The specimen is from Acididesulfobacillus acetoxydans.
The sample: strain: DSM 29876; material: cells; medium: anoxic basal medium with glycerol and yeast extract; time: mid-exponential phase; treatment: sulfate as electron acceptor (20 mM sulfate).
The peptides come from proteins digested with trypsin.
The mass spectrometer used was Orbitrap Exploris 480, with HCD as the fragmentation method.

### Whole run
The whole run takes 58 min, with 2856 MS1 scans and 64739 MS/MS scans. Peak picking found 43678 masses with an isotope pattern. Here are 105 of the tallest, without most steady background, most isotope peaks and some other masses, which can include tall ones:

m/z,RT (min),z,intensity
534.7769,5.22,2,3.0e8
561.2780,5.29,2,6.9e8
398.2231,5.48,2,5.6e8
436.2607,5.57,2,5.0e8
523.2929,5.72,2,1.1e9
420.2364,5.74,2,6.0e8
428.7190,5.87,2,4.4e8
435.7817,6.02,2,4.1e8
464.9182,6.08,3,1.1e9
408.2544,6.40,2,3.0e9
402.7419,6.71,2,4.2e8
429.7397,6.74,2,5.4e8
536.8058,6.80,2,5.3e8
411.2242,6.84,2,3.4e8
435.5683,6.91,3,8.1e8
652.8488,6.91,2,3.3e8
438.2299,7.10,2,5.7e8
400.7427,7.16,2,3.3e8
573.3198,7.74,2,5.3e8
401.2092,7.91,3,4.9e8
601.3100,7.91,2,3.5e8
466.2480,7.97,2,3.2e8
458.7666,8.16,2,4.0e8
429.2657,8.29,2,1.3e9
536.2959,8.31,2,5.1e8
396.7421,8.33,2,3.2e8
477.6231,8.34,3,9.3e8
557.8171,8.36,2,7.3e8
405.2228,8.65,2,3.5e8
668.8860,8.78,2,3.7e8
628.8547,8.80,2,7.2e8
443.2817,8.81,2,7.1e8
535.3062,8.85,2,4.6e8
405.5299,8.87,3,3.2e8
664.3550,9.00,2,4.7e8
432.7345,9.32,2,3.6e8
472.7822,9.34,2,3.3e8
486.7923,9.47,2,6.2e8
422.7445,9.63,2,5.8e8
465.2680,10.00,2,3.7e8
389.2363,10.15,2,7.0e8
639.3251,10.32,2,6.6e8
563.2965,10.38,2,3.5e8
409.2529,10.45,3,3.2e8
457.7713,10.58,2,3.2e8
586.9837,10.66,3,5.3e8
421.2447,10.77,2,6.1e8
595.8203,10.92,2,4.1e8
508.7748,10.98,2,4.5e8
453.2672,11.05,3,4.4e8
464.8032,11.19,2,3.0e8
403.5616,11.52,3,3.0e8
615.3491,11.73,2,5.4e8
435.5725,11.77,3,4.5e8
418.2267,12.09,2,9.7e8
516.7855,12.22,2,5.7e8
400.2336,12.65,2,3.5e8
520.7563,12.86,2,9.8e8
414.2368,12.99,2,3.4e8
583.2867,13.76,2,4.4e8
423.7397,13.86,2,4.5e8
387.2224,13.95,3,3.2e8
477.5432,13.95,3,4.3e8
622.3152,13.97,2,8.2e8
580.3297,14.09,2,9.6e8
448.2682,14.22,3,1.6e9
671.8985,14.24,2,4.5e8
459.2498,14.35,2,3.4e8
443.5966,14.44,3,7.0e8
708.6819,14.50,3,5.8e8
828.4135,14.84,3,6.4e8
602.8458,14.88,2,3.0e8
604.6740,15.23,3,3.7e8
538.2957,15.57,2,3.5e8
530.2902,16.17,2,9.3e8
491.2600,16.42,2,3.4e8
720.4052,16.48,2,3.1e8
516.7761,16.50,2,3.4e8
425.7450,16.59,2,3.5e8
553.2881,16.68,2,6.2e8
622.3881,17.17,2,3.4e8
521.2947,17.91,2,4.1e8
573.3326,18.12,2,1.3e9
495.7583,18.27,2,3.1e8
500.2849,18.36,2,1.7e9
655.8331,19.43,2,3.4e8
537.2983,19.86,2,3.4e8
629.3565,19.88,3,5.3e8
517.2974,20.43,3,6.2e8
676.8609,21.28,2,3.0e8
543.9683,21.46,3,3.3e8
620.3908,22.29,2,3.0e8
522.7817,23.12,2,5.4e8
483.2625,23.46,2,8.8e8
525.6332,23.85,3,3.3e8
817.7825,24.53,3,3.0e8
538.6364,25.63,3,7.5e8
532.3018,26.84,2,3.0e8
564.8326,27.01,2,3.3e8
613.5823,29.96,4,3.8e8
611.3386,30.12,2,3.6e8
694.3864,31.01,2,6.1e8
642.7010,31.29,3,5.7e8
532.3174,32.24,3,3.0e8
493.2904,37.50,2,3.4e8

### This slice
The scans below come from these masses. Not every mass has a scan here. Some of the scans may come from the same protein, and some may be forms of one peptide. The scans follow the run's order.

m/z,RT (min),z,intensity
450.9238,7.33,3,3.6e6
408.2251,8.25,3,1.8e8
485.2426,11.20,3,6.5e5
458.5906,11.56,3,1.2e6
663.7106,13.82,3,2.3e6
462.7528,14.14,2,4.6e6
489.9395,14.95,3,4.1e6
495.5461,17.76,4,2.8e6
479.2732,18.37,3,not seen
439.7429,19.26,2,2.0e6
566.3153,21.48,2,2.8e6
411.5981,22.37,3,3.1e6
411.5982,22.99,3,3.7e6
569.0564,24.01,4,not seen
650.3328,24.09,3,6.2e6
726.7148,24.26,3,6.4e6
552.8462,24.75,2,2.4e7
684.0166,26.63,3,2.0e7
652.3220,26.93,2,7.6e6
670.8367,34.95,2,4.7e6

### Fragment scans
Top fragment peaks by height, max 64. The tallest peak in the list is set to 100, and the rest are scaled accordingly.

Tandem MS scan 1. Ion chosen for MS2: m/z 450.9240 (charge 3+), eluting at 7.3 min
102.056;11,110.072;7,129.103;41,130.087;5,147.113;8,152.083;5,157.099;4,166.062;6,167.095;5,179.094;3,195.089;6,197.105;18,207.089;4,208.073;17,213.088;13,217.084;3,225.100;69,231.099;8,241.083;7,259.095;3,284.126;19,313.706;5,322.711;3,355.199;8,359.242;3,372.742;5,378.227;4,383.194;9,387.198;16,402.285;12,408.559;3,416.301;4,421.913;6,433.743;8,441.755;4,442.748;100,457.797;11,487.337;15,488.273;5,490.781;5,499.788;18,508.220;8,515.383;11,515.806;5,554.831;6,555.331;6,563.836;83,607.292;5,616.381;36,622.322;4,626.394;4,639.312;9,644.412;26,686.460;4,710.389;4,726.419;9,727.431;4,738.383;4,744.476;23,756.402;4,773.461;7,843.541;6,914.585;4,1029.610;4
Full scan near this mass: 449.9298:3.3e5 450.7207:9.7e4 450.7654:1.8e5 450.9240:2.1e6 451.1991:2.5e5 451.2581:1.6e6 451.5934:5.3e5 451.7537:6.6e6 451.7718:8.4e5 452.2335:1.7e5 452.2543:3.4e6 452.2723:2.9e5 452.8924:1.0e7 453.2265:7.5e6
Match: SHPDAVKEALRK
Conf.: 0.99
Protein: Serine--tRNA ligase (serS, A0A8S0W1T1)
Labelled peaks:
102.056 → Imm-E
110.072 → Imm-H
129.103 → y1-H2O
130.087 → y1-NH3
147.113 → y1
197.105 → a2
207.089 → b2-H2O
213.088 → internal-PD
225.100 → b2
284.126 → internal-PDA
372.742 → y6^2
383.194 → internal-PDAV
416.301 → y3
421.913 → y11^3
457.797 → y8^2
487.337 → y4
508.220 → b5
554.831 → y10-H2O^2
555.331 → y10-H2O^2 iso1
563.836 → y10^2
607.292 → b6
616.381 → y5
744.476 → y6
843.541 → y7
914.585 → y8
1029.610 → y9

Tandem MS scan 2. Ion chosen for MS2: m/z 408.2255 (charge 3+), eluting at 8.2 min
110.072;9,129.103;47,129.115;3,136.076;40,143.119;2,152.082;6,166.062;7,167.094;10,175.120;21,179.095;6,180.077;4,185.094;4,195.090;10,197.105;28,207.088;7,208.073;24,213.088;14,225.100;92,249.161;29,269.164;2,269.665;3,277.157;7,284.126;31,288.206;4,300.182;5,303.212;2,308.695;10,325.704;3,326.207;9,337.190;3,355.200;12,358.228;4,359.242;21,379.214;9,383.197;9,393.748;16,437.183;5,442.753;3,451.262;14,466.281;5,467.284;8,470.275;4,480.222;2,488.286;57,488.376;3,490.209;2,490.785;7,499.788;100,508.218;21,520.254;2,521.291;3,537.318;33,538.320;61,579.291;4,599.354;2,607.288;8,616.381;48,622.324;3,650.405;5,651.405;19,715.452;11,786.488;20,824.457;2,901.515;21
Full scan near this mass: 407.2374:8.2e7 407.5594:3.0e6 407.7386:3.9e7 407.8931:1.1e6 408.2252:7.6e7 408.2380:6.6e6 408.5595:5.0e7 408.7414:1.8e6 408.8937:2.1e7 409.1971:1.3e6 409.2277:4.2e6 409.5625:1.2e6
Compared with scan 1, this peptide measures about 128.10 Da lighter. Recurring here: scan 1's b2, b5 and b6. Shifted by that mass, divided by the ion's charge: that scan's y3 to 288.206 (y2 here), y4 to 359.242 (y3 here), y5 to 488.286 (y4 here), y6 to 616.381 (y5 here), y6^2 to 308.695 (y5^2 here).
Match: SHPDAVKEALR
Conf.: 0.99
Protein: Serine--tRNA ligase (serS, A0A8S0W1T1)
Labelled peaks:
110.072 → Imm-H
129.115 → Imm-R
175.120 → y1
185.094 → internal-PD-CO
197.105 → a2
207.088 → b2-H2O
213.088 → internal-PD
225.100 → b2
284.126 → internal-PDA
288.206 → y2
300.182 → y5-NH3^2
308.695 → y5^2
358.228 → y6^2
359.242 → y3
379.214 → y10^3
383.197 → internal-PDAV
393.748 → y7^2
437.183 → b4
442.753 → y8-NH3^2
451.262 → y8^2
470.275 → y4-H2O
480.222 → a5
488.286 → y4
490.209 → b5-H2O
490.785 → y9-H2O^2
499.788 → y9^2
508.218 → b5
579.291 → a6
599.354 → y5-NH3
607.288 → b6
616.381 → y5
715.452 → y6
786.488 → y7
901.515 → y8

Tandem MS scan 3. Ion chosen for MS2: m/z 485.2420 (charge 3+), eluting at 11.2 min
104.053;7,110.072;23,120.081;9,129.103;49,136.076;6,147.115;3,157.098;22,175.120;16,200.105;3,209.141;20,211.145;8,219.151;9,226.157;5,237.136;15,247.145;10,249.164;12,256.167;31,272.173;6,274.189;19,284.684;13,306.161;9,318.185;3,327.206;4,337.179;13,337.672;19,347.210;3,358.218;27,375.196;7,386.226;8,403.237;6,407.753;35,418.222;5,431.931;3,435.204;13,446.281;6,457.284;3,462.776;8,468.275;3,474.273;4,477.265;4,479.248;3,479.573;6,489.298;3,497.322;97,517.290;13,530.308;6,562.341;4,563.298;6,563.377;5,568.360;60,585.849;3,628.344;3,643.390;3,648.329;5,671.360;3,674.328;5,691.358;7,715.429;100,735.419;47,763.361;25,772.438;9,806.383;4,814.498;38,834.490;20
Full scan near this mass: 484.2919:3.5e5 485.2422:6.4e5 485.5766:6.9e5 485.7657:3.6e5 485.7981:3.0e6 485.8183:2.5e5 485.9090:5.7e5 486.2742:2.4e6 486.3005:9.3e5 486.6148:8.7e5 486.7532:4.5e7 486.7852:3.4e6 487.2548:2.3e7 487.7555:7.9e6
Match: FRNVMDQKEMR
Conf.: 0.99
Protein: Probable butyrate kinase (buk, A0A8S0VXN8)
Labelled peaks:
104.053 → Imm-M
120.081 → Imm-F
175.120 → y1
306.161 → y2
337.179 → y5-H2O^2
337.672 → y5-NH3^2
418.222 → b3
435.204 → y3
479.573 → precursor-NH3^3
489.298 → a4
517.290 → b4
563.298 → y4
648.329 → b5
674.328 → y5-NH3
691.358 → y5
763.361 → b6
806.383 → y6

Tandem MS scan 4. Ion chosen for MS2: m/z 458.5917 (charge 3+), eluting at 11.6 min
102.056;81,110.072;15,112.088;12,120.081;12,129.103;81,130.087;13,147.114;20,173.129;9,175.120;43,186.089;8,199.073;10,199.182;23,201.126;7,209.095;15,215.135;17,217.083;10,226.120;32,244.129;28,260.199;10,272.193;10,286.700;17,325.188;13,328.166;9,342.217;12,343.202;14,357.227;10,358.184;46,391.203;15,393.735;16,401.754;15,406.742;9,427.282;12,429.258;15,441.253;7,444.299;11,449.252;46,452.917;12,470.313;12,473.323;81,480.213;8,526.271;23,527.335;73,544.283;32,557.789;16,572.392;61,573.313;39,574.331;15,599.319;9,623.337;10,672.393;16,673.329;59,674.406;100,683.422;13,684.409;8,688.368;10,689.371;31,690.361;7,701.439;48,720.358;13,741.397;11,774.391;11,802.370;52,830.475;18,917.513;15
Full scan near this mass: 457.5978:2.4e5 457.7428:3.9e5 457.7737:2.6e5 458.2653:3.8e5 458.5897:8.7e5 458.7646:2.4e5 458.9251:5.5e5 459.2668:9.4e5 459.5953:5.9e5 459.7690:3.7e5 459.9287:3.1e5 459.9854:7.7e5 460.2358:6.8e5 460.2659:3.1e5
Match: RNSVSEEVGRLK
Conf.: 0.99
Protein: Serine--tRNA ligase (serS, A0A8S0W1T1)
Labelled peaks:
102.056 → Imm-E
112.088 → Imm-R-NH3
129.103 → y1-H2O
130.087 → y1-NH3
147.114 → y1
260.199 → y2
286.700 → y5^2
328.166 → b6-H2O^2
342.217 → y6-H2O^2
358.184 → b3
406.742 → y7-H2O^2
452.917 → precursor-NH3^3
473.323 → y4
526.271 → b5-H2O
544.283 → b5
557.789 → b10^2
572.392 → y5
673.329 → b6
683.422 → y6-H2O
684.409 → y6-NH3
701.439 → y6
802.370 → b7
830.475 → y7
917.513 → y8

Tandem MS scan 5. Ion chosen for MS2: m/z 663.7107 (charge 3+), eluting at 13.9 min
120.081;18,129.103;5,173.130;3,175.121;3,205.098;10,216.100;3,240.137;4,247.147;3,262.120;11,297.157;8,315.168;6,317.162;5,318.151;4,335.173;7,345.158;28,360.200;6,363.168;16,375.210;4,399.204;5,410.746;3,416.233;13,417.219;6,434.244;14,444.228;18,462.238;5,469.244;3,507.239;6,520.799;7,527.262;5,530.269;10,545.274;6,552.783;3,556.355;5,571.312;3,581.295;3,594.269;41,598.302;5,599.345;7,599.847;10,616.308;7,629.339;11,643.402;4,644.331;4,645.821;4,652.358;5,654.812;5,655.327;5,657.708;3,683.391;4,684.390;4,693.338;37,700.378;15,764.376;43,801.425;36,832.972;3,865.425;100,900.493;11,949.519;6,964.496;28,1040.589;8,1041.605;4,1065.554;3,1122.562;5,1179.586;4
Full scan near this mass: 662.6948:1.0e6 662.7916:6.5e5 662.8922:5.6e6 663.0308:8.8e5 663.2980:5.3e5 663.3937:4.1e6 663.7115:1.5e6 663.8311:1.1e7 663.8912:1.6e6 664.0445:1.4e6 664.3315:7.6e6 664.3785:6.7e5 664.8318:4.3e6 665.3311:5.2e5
Match: NPIGRNPVTPW[Oxidation]GKPALGAK
Conf.: 0.35
Protein: Large ribosomal subunit protein uL2 (rplB, A0A8S0WLR4), if the peptide is right
Labelled peaks:
129.103 → y1-H2O
375.210 → b7^2
416.233 → b8-NH3^2
520.799 → y10^2
556.355 → y6
571.312 → y11^2
616.308 → b11-NH3^2
644.331 → b12-H2O^2
652.358 → b6
657.708 → precursor-H2O^3
801.425 → b15^2
832.972 → y16^2
949.519 → b9
1040.589 → y10

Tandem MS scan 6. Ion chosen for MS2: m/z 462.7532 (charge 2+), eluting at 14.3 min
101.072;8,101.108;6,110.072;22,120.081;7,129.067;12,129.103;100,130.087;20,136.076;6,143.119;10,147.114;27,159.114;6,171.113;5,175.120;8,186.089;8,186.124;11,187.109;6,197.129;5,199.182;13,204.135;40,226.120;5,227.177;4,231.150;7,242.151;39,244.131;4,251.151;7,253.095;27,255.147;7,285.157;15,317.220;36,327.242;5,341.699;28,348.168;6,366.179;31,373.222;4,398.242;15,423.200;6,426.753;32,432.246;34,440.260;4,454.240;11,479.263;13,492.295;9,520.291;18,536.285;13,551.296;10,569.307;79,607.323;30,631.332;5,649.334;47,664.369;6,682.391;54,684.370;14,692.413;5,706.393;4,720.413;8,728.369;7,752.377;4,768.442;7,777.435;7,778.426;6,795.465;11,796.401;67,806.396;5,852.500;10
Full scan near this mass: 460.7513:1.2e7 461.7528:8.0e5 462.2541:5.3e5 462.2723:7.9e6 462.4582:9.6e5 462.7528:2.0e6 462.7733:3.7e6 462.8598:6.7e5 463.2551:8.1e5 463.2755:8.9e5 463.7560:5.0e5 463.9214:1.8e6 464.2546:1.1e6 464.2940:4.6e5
Match: KFEFTPR
Conf.: 0.99
Protein: Serine--tRNA ligase (serS, A0A8S0W1T1)
Labelled peaks:
101.108 → a1
120.081 → Imm-F
175.120 → y1
255.147 → y2-NH3
373.222 → y3
454.240 → precursor-NH3^2
520.291 → y4
649.334 → y5
796.401 → y6
Apparently also in the isolation window: AGLLHDIGK (2+, m/z 462.27): b2 129.067, y1 147.114, y2 204.135, b3 242.151, y3 317.220, y4 432.246, b5 492.295, y5 569.307, b6 607.323, y6 682.391, b7 720.413, b8 777.435, y8 852.500

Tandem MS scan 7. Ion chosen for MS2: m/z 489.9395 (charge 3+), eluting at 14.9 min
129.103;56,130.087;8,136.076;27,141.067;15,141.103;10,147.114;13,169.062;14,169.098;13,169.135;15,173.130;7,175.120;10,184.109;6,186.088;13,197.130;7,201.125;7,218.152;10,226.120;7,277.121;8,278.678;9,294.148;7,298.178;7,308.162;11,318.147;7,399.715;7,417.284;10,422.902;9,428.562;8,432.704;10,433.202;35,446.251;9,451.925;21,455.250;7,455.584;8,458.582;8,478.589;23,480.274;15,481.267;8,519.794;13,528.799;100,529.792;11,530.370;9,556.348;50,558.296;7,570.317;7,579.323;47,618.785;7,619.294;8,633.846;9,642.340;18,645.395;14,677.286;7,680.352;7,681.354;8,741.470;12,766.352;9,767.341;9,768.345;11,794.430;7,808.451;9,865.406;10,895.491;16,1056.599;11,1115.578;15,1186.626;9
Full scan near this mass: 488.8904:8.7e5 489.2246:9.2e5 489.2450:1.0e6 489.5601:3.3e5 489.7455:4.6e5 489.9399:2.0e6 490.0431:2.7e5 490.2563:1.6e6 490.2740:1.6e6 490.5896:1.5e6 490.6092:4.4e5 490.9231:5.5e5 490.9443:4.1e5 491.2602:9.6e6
Match: NPVTPW[Dioxidation]GKPALGAK
Conf.: 0.90
Protein: Large ribosomal subunit protein uL2 (rplB, A0A8S0WLR4)
Labelled peaks:
129.103 → y1-H2O
130.087 → y1-NH3
147.114 → y1
184.109 → a2
201.125 → y2-NH3
218.152 → y2
278.678 → y6^2
294.148 → b3-NH3
298.178 → internal-PVT
451.925 → y13^3
480.274 → y9^2
528.799 → y10^2
556.348 → y6
570.317 → y11-H2O^2
579.323 → y11^2
741.470 → y8
766.352 → b7-H2O
767.341 → b7-NH3
1056.599 → y10

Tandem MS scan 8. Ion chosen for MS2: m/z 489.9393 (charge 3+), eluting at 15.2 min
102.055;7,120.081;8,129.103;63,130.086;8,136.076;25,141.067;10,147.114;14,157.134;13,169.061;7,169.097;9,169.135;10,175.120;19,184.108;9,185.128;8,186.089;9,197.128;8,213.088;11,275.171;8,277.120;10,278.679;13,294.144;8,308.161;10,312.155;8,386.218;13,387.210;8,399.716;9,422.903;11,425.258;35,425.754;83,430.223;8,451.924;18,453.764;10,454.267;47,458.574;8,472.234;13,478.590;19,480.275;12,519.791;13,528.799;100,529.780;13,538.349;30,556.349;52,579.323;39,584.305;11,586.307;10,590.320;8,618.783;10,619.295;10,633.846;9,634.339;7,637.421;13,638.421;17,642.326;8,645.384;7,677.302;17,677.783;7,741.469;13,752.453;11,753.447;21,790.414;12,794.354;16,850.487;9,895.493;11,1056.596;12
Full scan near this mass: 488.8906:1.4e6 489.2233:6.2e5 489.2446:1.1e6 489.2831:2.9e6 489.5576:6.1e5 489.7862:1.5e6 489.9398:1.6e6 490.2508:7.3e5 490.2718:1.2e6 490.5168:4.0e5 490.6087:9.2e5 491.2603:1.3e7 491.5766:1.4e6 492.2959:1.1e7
Same precursor as scan 7 and at about the same time. Recurring here: scan 7's y6, y6^2, y8, y9^2, y10, y10^2, y11^2 and y13^3.
Match: NPVTPW[Dioxidation]GKPALGAK
Conf.: 0.90
Protein: Large ribosomal subunit protein uL2 (rplB, A0A8S0WLR4)
Labelled peaks:
129.103 → y1-H2O
130.086 → y1-NH3
147.114 → y1
184.108 → a2
275.171 → y3
278.679 → y6^2
294.144 → b3-NH3
451.924 → y13^3
480.275 → y9^2
528.799 → y10^2
556.349 → y6
579.323 → y11^2
741.469 → y8
1056.596 → y10

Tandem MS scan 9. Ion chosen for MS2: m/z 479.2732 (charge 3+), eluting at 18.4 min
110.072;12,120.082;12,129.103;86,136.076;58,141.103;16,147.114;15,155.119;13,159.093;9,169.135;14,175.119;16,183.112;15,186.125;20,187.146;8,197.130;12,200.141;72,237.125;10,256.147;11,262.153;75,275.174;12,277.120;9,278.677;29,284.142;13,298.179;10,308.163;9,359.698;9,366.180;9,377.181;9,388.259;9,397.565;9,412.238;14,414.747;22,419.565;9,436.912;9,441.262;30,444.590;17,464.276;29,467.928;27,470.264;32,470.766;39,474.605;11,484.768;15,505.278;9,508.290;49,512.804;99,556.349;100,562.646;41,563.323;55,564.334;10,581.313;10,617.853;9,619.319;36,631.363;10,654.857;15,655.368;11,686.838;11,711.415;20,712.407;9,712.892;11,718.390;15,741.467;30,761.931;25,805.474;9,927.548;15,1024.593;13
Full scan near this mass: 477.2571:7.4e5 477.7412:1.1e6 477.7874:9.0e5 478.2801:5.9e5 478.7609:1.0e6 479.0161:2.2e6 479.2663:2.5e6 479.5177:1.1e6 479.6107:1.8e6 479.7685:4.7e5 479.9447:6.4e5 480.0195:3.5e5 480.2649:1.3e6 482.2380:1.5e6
Relative to scan 8, this peptide measures about 32.00 Da lighter. Recurring here: scan 8's y1, y3, y6, y6^2 and y8. Shifted by that mass, divided by the ion's charge: scan 8's y9^2 to 464.276, y10 to 1024.593, y10^2 to 512.804, y11^2 to 563.323, y13^3 to 441.262.
Match: NPVTPWGKPALGAK
Conf.: 0.90
Protein: Large ribosomal subunit protein uL2 (rplB, A0A8S0WLR4)
Labelled peaks:
129.103 → y1-H2O
147.114 → y1
159.093 → Imm-W
200.141 → y2-H2O
275.174 → y3
278.677 → y6^2
298.179 → internal-PVT
388.259 → y4
441.262 → y13^3
464.276 → y9^2
512.804 → y10^2
556.349 → y6
563.323 → y11^2
581.313 → internal-PVTPW
741.467 → y8
927.548 → y9
1024.593 → y10
Apparently also in the isolation window: NIYTILRSPHVNKDSR (4+, m/z 479.02): y1 175.119, y2 262.153, y3 377.181, y4 505.278, y5 619.319, y6 718.390

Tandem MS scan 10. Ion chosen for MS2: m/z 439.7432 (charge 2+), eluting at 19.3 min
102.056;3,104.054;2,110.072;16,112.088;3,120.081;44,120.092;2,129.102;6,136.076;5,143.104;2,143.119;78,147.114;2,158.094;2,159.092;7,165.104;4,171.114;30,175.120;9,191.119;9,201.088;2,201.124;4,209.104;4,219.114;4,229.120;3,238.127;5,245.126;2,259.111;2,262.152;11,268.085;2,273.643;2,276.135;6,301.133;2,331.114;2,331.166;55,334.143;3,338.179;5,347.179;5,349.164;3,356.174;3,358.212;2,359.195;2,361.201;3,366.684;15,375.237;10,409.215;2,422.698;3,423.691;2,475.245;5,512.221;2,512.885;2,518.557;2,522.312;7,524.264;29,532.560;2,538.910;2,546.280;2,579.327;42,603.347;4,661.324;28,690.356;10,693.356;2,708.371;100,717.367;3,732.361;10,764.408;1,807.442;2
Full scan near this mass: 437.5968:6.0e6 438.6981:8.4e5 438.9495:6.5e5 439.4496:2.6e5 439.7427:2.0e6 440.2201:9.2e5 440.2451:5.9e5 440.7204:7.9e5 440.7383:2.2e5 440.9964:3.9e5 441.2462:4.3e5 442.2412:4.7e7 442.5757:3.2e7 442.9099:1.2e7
Match: AVEGFLSR
Conf.: 0.99
Protein: Probable butyrate kinase (buk, A0A8S0VXN8)
Labelled peaks:
102.056 → Imm-E
112.088 → Imm-R-NH3
120.081 → Imm-F
143.119 → a2
158.094 → y1-NH3
171.114 → b2
175.120 → y1
201.124 → internal-LS
229.120 → internal-VE
245.126 → y2-NH3
262.152 → y2
334.143 → internal-EGF
358.212 → y3-NH3
375.237 → y3
522.312 → y4
579.327 → y5
690.356 → y6-H2O
708.371 → y6
807.442 → y7

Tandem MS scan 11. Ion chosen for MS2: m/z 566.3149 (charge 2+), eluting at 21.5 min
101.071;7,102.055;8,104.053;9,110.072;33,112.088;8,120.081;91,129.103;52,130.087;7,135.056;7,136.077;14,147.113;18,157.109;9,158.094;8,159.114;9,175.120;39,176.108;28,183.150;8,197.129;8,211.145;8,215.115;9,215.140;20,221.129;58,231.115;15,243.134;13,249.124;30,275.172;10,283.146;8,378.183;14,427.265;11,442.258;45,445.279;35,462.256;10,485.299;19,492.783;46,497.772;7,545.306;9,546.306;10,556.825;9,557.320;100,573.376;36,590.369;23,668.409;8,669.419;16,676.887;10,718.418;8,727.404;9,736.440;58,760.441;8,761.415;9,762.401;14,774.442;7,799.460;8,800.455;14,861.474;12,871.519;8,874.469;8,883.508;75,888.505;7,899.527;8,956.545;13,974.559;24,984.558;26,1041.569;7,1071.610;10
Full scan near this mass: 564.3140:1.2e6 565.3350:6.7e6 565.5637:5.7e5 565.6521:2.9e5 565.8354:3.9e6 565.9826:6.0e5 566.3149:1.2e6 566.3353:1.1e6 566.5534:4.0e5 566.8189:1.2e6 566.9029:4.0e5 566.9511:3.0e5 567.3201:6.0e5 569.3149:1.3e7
Match: FTFYKGLGAK
Conf.: 0.99
Protein: Serine--tRNA ligase (serS, A0A8S0W1T1)
Labelled peaks:
120.081 → Imm-F
129.103 → y1-H2O
130.087 → y1-NH3
136.077 → Imm-Y
147.113 → y1
221.129 → a2
231.115 → b2-H2O
249.124 → b2
275.172 → y3
378.183 → b3-H2O
442.258 → y8^2
445.279 → y5
492.783 → y9^2
573.376 → y6
736.440 → y7
883.508 → y8
984.558 → y9

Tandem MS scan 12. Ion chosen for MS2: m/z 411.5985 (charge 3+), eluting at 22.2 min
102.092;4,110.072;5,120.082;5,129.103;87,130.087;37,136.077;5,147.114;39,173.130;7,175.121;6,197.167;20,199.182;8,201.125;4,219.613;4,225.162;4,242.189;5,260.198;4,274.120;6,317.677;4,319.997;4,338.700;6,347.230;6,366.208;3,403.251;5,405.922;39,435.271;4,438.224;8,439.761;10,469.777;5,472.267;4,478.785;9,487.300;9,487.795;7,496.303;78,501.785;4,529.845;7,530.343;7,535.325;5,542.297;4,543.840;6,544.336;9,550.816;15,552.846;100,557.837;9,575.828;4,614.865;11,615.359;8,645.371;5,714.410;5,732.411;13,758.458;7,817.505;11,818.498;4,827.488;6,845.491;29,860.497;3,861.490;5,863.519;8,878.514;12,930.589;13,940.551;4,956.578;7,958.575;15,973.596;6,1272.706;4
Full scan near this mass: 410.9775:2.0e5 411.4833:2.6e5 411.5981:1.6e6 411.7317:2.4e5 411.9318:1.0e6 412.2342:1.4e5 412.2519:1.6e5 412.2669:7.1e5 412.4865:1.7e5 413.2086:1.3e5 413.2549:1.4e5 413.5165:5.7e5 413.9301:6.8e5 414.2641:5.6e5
Match: KLLFRVESLK
Conf.: 0.99
Protein: Serine--tRNA ligase (serS, A0A8S0W1T1)
Labelled peaks:
120.082 → Imm-F
129.103 → y1-H2O
130.087 → y1-NH3
147.114 → y1
173.130 → internal-SL-CO
201.125 → internal-SL
225.162 → b2-NH3
242.189 → b2
260.198 → y2
347.230 → y3
405.922 → precursor-NH3^3
435.271 → b7-NH3^2
439.761 → y7^2
478.785 → b8-NH3^2
487.300 → b8^2
487.795 → y8-NH3^2
496.303 → y8^2
535.325 → b9-NH3^2
543.840 → b9^2
544.336 → y9-NH3^2
552.846 → y9^2
860.497 → y7-H2O
861.490 → y7-NH3
878.514 → y7
973.596 → b8

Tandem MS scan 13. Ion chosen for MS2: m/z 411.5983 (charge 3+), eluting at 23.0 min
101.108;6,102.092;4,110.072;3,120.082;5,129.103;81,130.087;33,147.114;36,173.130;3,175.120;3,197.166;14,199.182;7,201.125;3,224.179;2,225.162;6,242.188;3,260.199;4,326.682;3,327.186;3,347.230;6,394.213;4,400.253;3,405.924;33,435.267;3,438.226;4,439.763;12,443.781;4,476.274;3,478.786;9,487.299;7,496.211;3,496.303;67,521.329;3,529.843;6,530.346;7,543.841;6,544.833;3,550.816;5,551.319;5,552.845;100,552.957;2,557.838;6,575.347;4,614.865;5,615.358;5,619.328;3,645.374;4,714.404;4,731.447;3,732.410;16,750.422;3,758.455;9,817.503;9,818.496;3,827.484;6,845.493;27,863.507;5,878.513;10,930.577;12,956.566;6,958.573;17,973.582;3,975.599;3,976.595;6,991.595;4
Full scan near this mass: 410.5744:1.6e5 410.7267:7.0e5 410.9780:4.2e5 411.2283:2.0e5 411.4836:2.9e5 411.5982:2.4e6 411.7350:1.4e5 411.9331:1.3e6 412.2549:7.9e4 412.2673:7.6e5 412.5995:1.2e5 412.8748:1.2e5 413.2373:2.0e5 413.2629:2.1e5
Same precursor as scan 12. Shared peaks include scan 12's b9^2, y1, y2, y3, y7, y7^2, y8^2 and y9^2.
Match: KLLFRVESLK
Conf.: 0.99
Protein: Serine--tRNA ligase (serS, A0A8S0W1T1)
Labelled peaks:
101.108 → a1
120.082 → Imm-F
129.103 → y1-H2O
130.087 → y1-NH3
147.114 → y1
173.130 → internal-SL-CO
201.125 → internal-SL
224.179 → b2-H2O
225.162 → b2-NH3
242.188 → b2
260.199 → y2
347.230 → y3
405.924 → precursor-NH3^3
435.267 → b7-NH3^2
439.763 → y7^2
443.781 → b7^2
476.274 → y4
478.786 → b8-NH3^2
487.299 → b8^2
496.303 → y8^2
530.346 → internal-LLFR
543.841 → b9^2
552.845 → y9^2
575.347 → y5
731.447 → y6
878.513 → y7
956.566 → b8-NH3
973.582 → b8
991.595 → y8

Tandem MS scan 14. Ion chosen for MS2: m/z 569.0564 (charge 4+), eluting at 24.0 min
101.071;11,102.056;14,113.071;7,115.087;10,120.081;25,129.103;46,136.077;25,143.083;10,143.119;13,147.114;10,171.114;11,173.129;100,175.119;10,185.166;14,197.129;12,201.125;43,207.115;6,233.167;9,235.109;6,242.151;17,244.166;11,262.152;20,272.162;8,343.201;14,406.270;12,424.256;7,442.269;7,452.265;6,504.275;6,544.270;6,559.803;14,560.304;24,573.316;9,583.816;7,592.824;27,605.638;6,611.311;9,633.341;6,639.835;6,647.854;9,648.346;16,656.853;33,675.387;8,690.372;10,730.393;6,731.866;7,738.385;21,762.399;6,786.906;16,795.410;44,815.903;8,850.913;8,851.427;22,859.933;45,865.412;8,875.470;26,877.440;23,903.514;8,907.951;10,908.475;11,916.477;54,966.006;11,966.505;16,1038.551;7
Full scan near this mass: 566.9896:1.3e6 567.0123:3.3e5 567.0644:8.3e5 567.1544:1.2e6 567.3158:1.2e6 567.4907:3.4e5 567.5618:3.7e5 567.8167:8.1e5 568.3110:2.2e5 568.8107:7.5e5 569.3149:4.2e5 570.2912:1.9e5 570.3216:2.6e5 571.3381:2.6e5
Match: TVAAVLENYQEEDGRVRVPK
Conf.: 0.99
Protein: Serine--tRNA ligase (serS, A0A8S0W1T1)
Labelled peaks:
101.071 → Imm-Q
102.056 → Imm-E
115.087 → internal-AA-CO
129.103 → y1-H2O
136.077 → Imm-Y
143.083 → internal-AA
143.119 → internal-VA-CO
147.114 → y1
171.114 → internal-VA
173.129 → a2
197.129 → internal-VP
201.125 → b2
242.151 → internal-VAA
244.166 → y2
272.162 → b3
343.201 → b4
406.270 → y7^2
424.256 → b5-H2O
442.269 → b5
583.816 → y10-H2O^2
592.824 → y10^2
611.311 → y15^3
647.854 → y11-H2O^2
648.346 → y11-NH3^2
656.853 → y11^2
738.385 → y12^2
786.906 → y13-NH3^2
795.410 → y13^2
850.913 → y14-H2O^2
851.427 → y14-NH3^2
859.933 → y14^2
907.951 → y15-NH3^2
916.477 → y15^2
966.006 → y16^2
966.505 → y16^2 iso1

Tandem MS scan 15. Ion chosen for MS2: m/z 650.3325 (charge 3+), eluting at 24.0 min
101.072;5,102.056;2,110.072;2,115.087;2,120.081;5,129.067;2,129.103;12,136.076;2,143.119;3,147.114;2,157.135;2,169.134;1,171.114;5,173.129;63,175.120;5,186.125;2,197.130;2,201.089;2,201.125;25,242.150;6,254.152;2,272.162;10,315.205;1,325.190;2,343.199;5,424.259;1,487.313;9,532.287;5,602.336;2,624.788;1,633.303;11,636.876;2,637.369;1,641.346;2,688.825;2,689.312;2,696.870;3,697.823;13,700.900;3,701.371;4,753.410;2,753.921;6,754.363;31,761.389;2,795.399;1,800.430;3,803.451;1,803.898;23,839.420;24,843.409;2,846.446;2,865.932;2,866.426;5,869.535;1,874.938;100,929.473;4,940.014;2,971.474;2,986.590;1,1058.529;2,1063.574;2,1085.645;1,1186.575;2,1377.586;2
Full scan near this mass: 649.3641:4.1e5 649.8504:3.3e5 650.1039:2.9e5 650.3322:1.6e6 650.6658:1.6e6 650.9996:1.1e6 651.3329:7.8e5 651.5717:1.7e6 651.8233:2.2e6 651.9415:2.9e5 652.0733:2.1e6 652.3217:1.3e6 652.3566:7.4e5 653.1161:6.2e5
Relative to scan 14, the neutral mass is about 324.22 Da lighter. The peaks in common include scan 14's b2, b3 and b4. Shifted by that mass, divided by the ion's charge: scan 14's y13^2 to 633.303 (y10^2 here), y14^2 to 697.823 (y11^2 here), y15^2 to 754.363 (y12^2 here), y16^2 to 803.898 (y13^2 here).
Match: TVAAVLENYQEEDGRVR
Conf.: 0.99
Protein: Serine--tRNA ligase (serS, A0A8S0W1T1)
Labelled peaks:
101.072 → Imm-Q
102.056 → Imm-E
136.076 → Imm-Y
143.119 → internal-VA-CO
171.114 → internal-VA
173.129 → a2
175.120 → y1
201.125 → b2
242.150 → internal-VAA
254.152 → b3-H2O
272.162 → b3
315.205 → a4
325.190 → b4-H2O
343.199 → b4
424.259 → b5-H2O
487.313 → y4
602.336 → y5
624.788 → y10-NH3^2
633.303 → y10^2
689.312 → y11-NH3^2
697.823 → y11^2
754.363 → y12^2
803.898 → y13^2
839.420 → y14^2
865.932 → y15-H2O^2
866.426 → y15-NH3^2
874.938 → y15^2

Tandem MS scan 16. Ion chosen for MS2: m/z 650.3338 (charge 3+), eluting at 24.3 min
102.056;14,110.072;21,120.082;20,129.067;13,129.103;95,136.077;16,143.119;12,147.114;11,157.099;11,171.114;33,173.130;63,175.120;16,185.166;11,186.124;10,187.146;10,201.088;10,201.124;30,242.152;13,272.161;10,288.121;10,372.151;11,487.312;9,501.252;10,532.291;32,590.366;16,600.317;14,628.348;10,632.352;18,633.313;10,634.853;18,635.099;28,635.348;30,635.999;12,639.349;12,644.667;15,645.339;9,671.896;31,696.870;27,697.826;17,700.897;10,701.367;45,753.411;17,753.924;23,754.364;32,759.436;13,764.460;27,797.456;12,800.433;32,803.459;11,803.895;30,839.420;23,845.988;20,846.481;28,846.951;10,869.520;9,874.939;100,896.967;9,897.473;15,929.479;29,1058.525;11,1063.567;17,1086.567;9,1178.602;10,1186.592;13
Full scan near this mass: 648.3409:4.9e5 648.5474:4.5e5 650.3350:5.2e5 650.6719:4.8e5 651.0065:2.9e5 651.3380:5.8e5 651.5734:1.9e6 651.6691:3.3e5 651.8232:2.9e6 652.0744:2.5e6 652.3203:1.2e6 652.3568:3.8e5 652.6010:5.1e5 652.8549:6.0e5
Same precursor as scan 15 and at about the same time. Shared peaks include that scan's b3, y1, y4, y11^2, y12^2, y13^2, y14^2 and y15^2.
Match: TVAAVLENYQEEDGRVR
Conf.: 0.90
Protein: Serine--tRNA ligase (serS, A0A8S0W1T1)
Labelled peaks:
102.056 → Imm-E
136.077 → Imm-Y
173.130 → a2
175.120 → y1
201.124 → b2
242.152 → internal-VAA
272.161 → b3
487.312 → y4
644.667 → precursor-NH3^3
697.826 → y11^2
754.364 → y12^2
803.895 → y13^2
839.420 → y14^2
874.939 → y15^2

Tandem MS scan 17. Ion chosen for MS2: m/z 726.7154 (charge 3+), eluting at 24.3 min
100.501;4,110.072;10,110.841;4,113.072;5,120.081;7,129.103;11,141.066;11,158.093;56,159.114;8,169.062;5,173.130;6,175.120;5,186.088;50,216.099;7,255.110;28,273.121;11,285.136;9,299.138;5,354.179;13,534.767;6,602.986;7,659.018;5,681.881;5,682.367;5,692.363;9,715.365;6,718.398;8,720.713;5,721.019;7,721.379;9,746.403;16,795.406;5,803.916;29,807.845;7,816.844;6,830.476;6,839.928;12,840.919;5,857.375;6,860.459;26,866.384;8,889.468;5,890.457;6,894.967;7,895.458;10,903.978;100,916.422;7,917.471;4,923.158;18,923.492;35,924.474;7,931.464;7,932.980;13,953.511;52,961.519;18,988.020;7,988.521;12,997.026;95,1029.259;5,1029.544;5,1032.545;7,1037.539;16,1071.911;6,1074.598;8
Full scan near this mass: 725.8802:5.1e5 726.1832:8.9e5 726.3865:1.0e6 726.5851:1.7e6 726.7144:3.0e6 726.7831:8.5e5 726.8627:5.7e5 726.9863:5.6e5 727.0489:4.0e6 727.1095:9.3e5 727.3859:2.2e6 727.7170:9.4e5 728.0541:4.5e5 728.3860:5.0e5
Match: NASVSLDEFLQKEEERRK
Conf.: 0.90
Protein: Serine--tRNA ligase (serS, A0A8S0W1T1)
Labelled peaks:
120.081 → Imm-F
129.103 → y1-H2O
158.093 → a2
169.062 → b2-NH3
186.088 → b2
255.110 → b3-H2O
273.121 → b3
354.179 → b4-H2O
681.881 → y10^2
720.713 → precursor-H2O^3
746.403 → y11^2
795.406 → y12-NH3^2
803.916 → y12^2
860.459 → y13^2
894.967 → y14-H2O^2
895.458 → y14-NH3^2
903.978 → y14^2
953.511 → y15^2
988.020 → y16-H2O^2
988.521 → y16-NH3^2
997.026 → y16^2
1032.545 → y17^2

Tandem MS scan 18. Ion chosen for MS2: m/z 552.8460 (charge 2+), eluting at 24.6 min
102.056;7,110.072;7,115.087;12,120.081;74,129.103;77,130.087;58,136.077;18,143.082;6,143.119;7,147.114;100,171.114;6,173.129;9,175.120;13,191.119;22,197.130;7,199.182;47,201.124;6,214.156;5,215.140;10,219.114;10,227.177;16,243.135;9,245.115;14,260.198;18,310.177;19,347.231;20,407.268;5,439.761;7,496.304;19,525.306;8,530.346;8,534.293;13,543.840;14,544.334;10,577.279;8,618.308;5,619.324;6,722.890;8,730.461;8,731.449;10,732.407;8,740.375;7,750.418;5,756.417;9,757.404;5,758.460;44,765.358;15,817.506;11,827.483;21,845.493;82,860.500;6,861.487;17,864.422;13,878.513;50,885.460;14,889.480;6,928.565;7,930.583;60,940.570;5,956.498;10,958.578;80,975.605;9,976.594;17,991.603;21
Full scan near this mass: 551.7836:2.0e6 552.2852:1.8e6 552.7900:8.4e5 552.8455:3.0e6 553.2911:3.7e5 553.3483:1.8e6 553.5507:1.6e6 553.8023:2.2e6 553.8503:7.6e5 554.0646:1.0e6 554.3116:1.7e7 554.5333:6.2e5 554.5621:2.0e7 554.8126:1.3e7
Relative to scan 13, this peptide measures about 128.10 Da lighter. The peaks in common include that scan's y1, y2, y3, y6, y7, y7^2, y8 and y8^2. Shifted by that mass: that scan's b8 to 845.493 (b7 here).
Match: LLFRVESLK
Conf.: 0.99
Protein: Serine--tRNA ligase (serS, A0A8S0W1T1)
Labelled peaks:
102.056 → Imm-E
120.081 → Imm-F
129.103 → y1-H2O
130.087 → y1-NH3
147.114 → y1
173.129 → internal-SL-CO
199.182 → a2
201.124 → internal-SL
227.177 → b2
260.198 → y2
347.231 → y3
439.761 → y7^2
496.304 → y8^2
530.346 → b4
543.840 → precursor-H2O^2
544.334 → precursor-NH3^2
730.461 → a6
731.449 → y6
758.460 → b6
827.483 → b7-H2O
845.493 → b7
860.500 → y7-H2O
861.487 → y7-NH3
878.513 → y7
930.583 → a8
940.570 → b8-H2O
958.578 → b8
991.603 → y8

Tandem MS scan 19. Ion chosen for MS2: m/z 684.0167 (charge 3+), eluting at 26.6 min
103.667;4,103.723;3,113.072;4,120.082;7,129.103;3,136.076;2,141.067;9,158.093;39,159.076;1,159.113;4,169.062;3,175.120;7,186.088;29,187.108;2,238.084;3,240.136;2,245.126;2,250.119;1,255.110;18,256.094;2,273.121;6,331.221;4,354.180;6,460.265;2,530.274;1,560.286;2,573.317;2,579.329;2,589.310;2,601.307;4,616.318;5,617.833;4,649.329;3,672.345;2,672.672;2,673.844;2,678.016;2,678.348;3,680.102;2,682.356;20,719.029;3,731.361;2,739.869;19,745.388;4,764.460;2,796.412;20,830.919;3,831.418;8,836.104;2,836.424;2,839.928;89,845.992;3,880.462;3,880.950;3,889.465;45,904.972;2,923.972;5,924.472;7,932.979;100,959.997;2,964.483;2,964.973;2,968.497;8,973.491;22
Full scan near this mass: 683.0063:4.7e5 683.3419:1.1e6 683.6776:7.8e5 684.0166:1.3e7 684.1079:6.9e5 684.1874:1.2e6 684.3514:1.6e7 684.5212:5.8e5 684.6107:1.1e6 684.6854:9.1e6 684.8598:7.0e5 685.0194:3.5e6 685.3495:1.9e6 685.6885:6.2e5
Against scan 17, the neutral mass is about 128.10 Da lighter. Shared peaks include that scan's b2 and b3. Moved by the same mass, divided by the ion's charge: scan 17's y10^2 to 617.833 (y9^2 here), y11^2 to 682.356 (y10^2 here), y12^2 to 739.869 (y11^2 here), y13^2 to 796.412 (y12^2 here), y14^2 to 839.928 (y13^2 here).
Match: NASVSLDEFLQKEEERR
Conf.: 0.99
Protein: Serine--tRNA ligase (serS, A0A8S0W1T1)
Labelled peaks:
120.082 → Imm-F
141.067 → internal-AS-H2O
158.093 → a2
159.076 → internal-AS
159.113 → internal-SV-CO
169.062 → b2-NH3
175.120 → y1
186.088 → b2
187.108 → internal-SV
245.126 → a3
255.110 → b3-H2O
256.094 → b3-NH3
273.121 → b3
331.221 → y2
354.180 → b4-H2O
460.265 → y3
589.310 → y4
617.833 → y9^2
673.844 → y10-NH3^2
678.016 → precursor-H2O^3
678.348 → precursor-H2O^3 iso1
682.356 → y10^2
739.869 → y11^2
796.412 → y12^2
830.919 → y13-H2O^2
831.418 → y13-NH3^2
839.928 → y13^2
880.462 → y14-H2O^2
880.950 → y14-NH3^2
889.465 → y14^2
923.972 → y15-H2O^2
924.472 → y15-NH3^2
932.979 → y15^2
968.497 → y16^2

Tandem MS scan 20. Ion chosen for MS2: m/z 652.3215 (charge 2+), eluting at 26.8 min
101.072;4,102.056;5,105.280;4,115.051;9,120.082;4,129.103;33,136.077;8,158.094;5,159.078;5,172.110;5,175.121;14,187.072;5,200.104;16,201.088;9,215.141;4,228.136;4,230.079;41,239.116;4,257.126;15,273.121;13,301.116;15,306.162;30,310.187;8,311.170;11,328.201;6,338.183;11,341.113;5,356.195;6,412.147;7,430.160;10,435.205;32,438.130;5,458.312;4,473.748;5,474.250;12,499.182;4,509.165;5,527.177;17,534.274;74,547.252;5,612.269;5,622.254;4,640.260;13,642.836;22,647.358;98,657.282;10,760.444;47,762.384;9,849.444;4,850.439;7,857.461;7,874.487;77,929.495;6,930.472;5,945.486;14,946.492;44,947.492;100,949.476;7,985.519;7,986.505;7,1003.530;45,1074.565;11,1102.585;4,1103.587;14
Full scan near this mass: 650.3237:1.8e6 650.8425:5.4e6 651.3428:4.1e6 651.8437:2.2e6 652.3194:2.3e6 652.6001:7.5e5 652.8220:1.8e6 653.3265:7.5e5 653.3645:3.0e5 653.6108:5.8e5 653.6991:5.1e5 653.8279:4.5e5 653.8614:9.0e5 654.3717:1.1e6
Match: GGDAENLIVEMR
Conf.: 0.99
Protein: Serine--tRNA ligase (serS, A0A8S0W1T1)
Labelled peaks:
102.056 → Imm-E
115.051 → b2
158.094 → y1-NH3
159.078 → internal-DA-CO
175.121 → y1
187.072 → internal-DA
201.088 → internal-AE
228.136 → internal-NL
230.079 → b3
273.121 → a4
301.116 → b4
306.162 → y2
412.147 → b5-H2O
430.160 → b5
435.205 → y3
527.177 → b6-NH3
534.274 → y4
640.260 → b7-NH3
647.358 → y5
657.282 → b7
760.444 → y6
857.461 → y7-NH3
874.487 → y7
985.519 → y8-H2O
986.505 → y8-NH3
1003.530 → y8
1074.565 → y9
Apparently also in the isolation window: QAGVPSGMDLLGR (2+, m/z 650.84): b2 200.104, b3 257.126, b4 356.195, y4 458.312, y9 945.486

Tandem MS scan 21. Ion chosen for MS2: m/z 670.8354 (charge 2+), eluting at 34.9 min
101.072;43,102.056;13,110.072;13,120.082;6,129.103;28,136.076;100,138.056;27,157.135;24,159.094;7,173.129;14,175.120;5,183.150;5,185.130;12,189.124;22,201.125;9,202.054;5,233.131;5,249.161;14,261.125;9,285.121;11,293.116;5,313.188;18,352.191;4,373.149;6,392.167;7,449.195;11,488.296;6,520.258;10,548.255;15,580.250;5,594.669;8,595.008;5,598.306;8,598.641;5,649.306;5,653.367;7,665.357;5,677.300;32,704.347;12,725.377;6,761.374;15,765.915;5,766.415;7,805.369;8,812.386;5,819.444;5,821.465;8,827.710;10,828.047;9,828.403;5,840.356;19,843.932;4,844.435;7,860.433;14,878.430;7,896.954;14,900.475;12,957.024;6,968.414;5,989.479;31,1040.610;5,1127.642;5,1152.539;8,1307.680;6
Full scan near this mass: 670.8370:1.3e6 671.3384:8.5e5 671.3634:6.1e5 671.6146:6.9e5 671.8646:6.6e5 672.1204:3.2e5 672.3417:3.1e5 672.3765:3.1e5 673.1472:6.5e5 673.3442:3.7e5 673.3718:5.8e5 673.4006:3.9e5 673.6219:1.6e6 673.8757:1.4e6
Match: ALQPYMGVEYIG
Conf.: 0.99
Protein: Serine--tRNA ligase (serS, A0A8S0W1T1)
Labelled peaks:
101.072 → Imm-Q
102.056 → Imm-E
136.076 → Imm-Y
157.135 → a2
185.130 → b2
189.124 → y2
313.188 → b3
352.191 → y3
392.167 → internal-PYM
548.255 → internal-PYMGV
677.300 → internal-PYMGVE
704.347 → b6
761.374 → b7
860.433 → b8
989.479 → b9
1152.539 → b10

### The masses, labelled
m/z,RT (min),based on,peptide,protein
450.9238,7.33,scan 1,SHPDAVKEALRK,serS
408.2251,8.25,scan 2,SHPDAVKEALR,serS
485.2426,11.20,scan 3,FRNVMDQKEMR,buk
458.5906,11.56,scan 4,RNSVSEEVGRLK,serS
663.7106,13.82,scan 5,NPIGRNPVTPW[Oxidation]GKPALGAK (only a guess),"rplB, if the peptide is right"
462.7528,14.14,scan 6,KFEFTPR,serS
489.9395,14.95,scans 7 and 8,NPVTPW[Dioxidation]GKPALGAK,rplB
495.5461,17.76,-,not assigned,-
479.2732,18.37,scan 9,NPVTPWGKPALGAK,rplB
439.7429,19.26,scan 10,AVEGFLSR,buk
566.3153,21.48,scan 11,FTFYKGLGAK,serS
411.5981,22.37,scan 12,KLLFRVESLK,serS
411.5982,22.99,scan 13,KLLFRVESLK,serS
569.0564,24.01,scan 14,TVAAVLENYQEEDGRVRVPK,serS
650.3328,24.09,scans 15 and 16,TVAAVLENYQEEDGRVR,serS
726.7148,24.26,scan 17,NASVSLDEFLQKEEERRK,serS
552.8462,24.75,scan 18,LLFRVESLK,serS
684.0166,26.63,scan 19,NASVSLDEFLQKEEERR,serS
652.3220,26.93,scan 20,GGDAENLIVEMR,serS
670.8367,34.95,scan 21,ALQPYMGVEYIG,serS

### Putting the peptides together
- Scans 1, 2, 4, 6, 11, 12, 13, 14, 15, 16, 17, 18, 19, 20 and 21: 13 peptides of Serine--tRNA ligase (serS, A0A8S0W1T1). These scans cover residues 9-20, 22-48, 51-62, 65-76, 131-137, 162-171 and 390-421 of its 421 residues.
- Scans 3 and 10: 2 peptides of Probable butyrate kinase (buk, A0A8S0VXN8). These scans cover residues 39-49 and 52-59 of its 351 residues.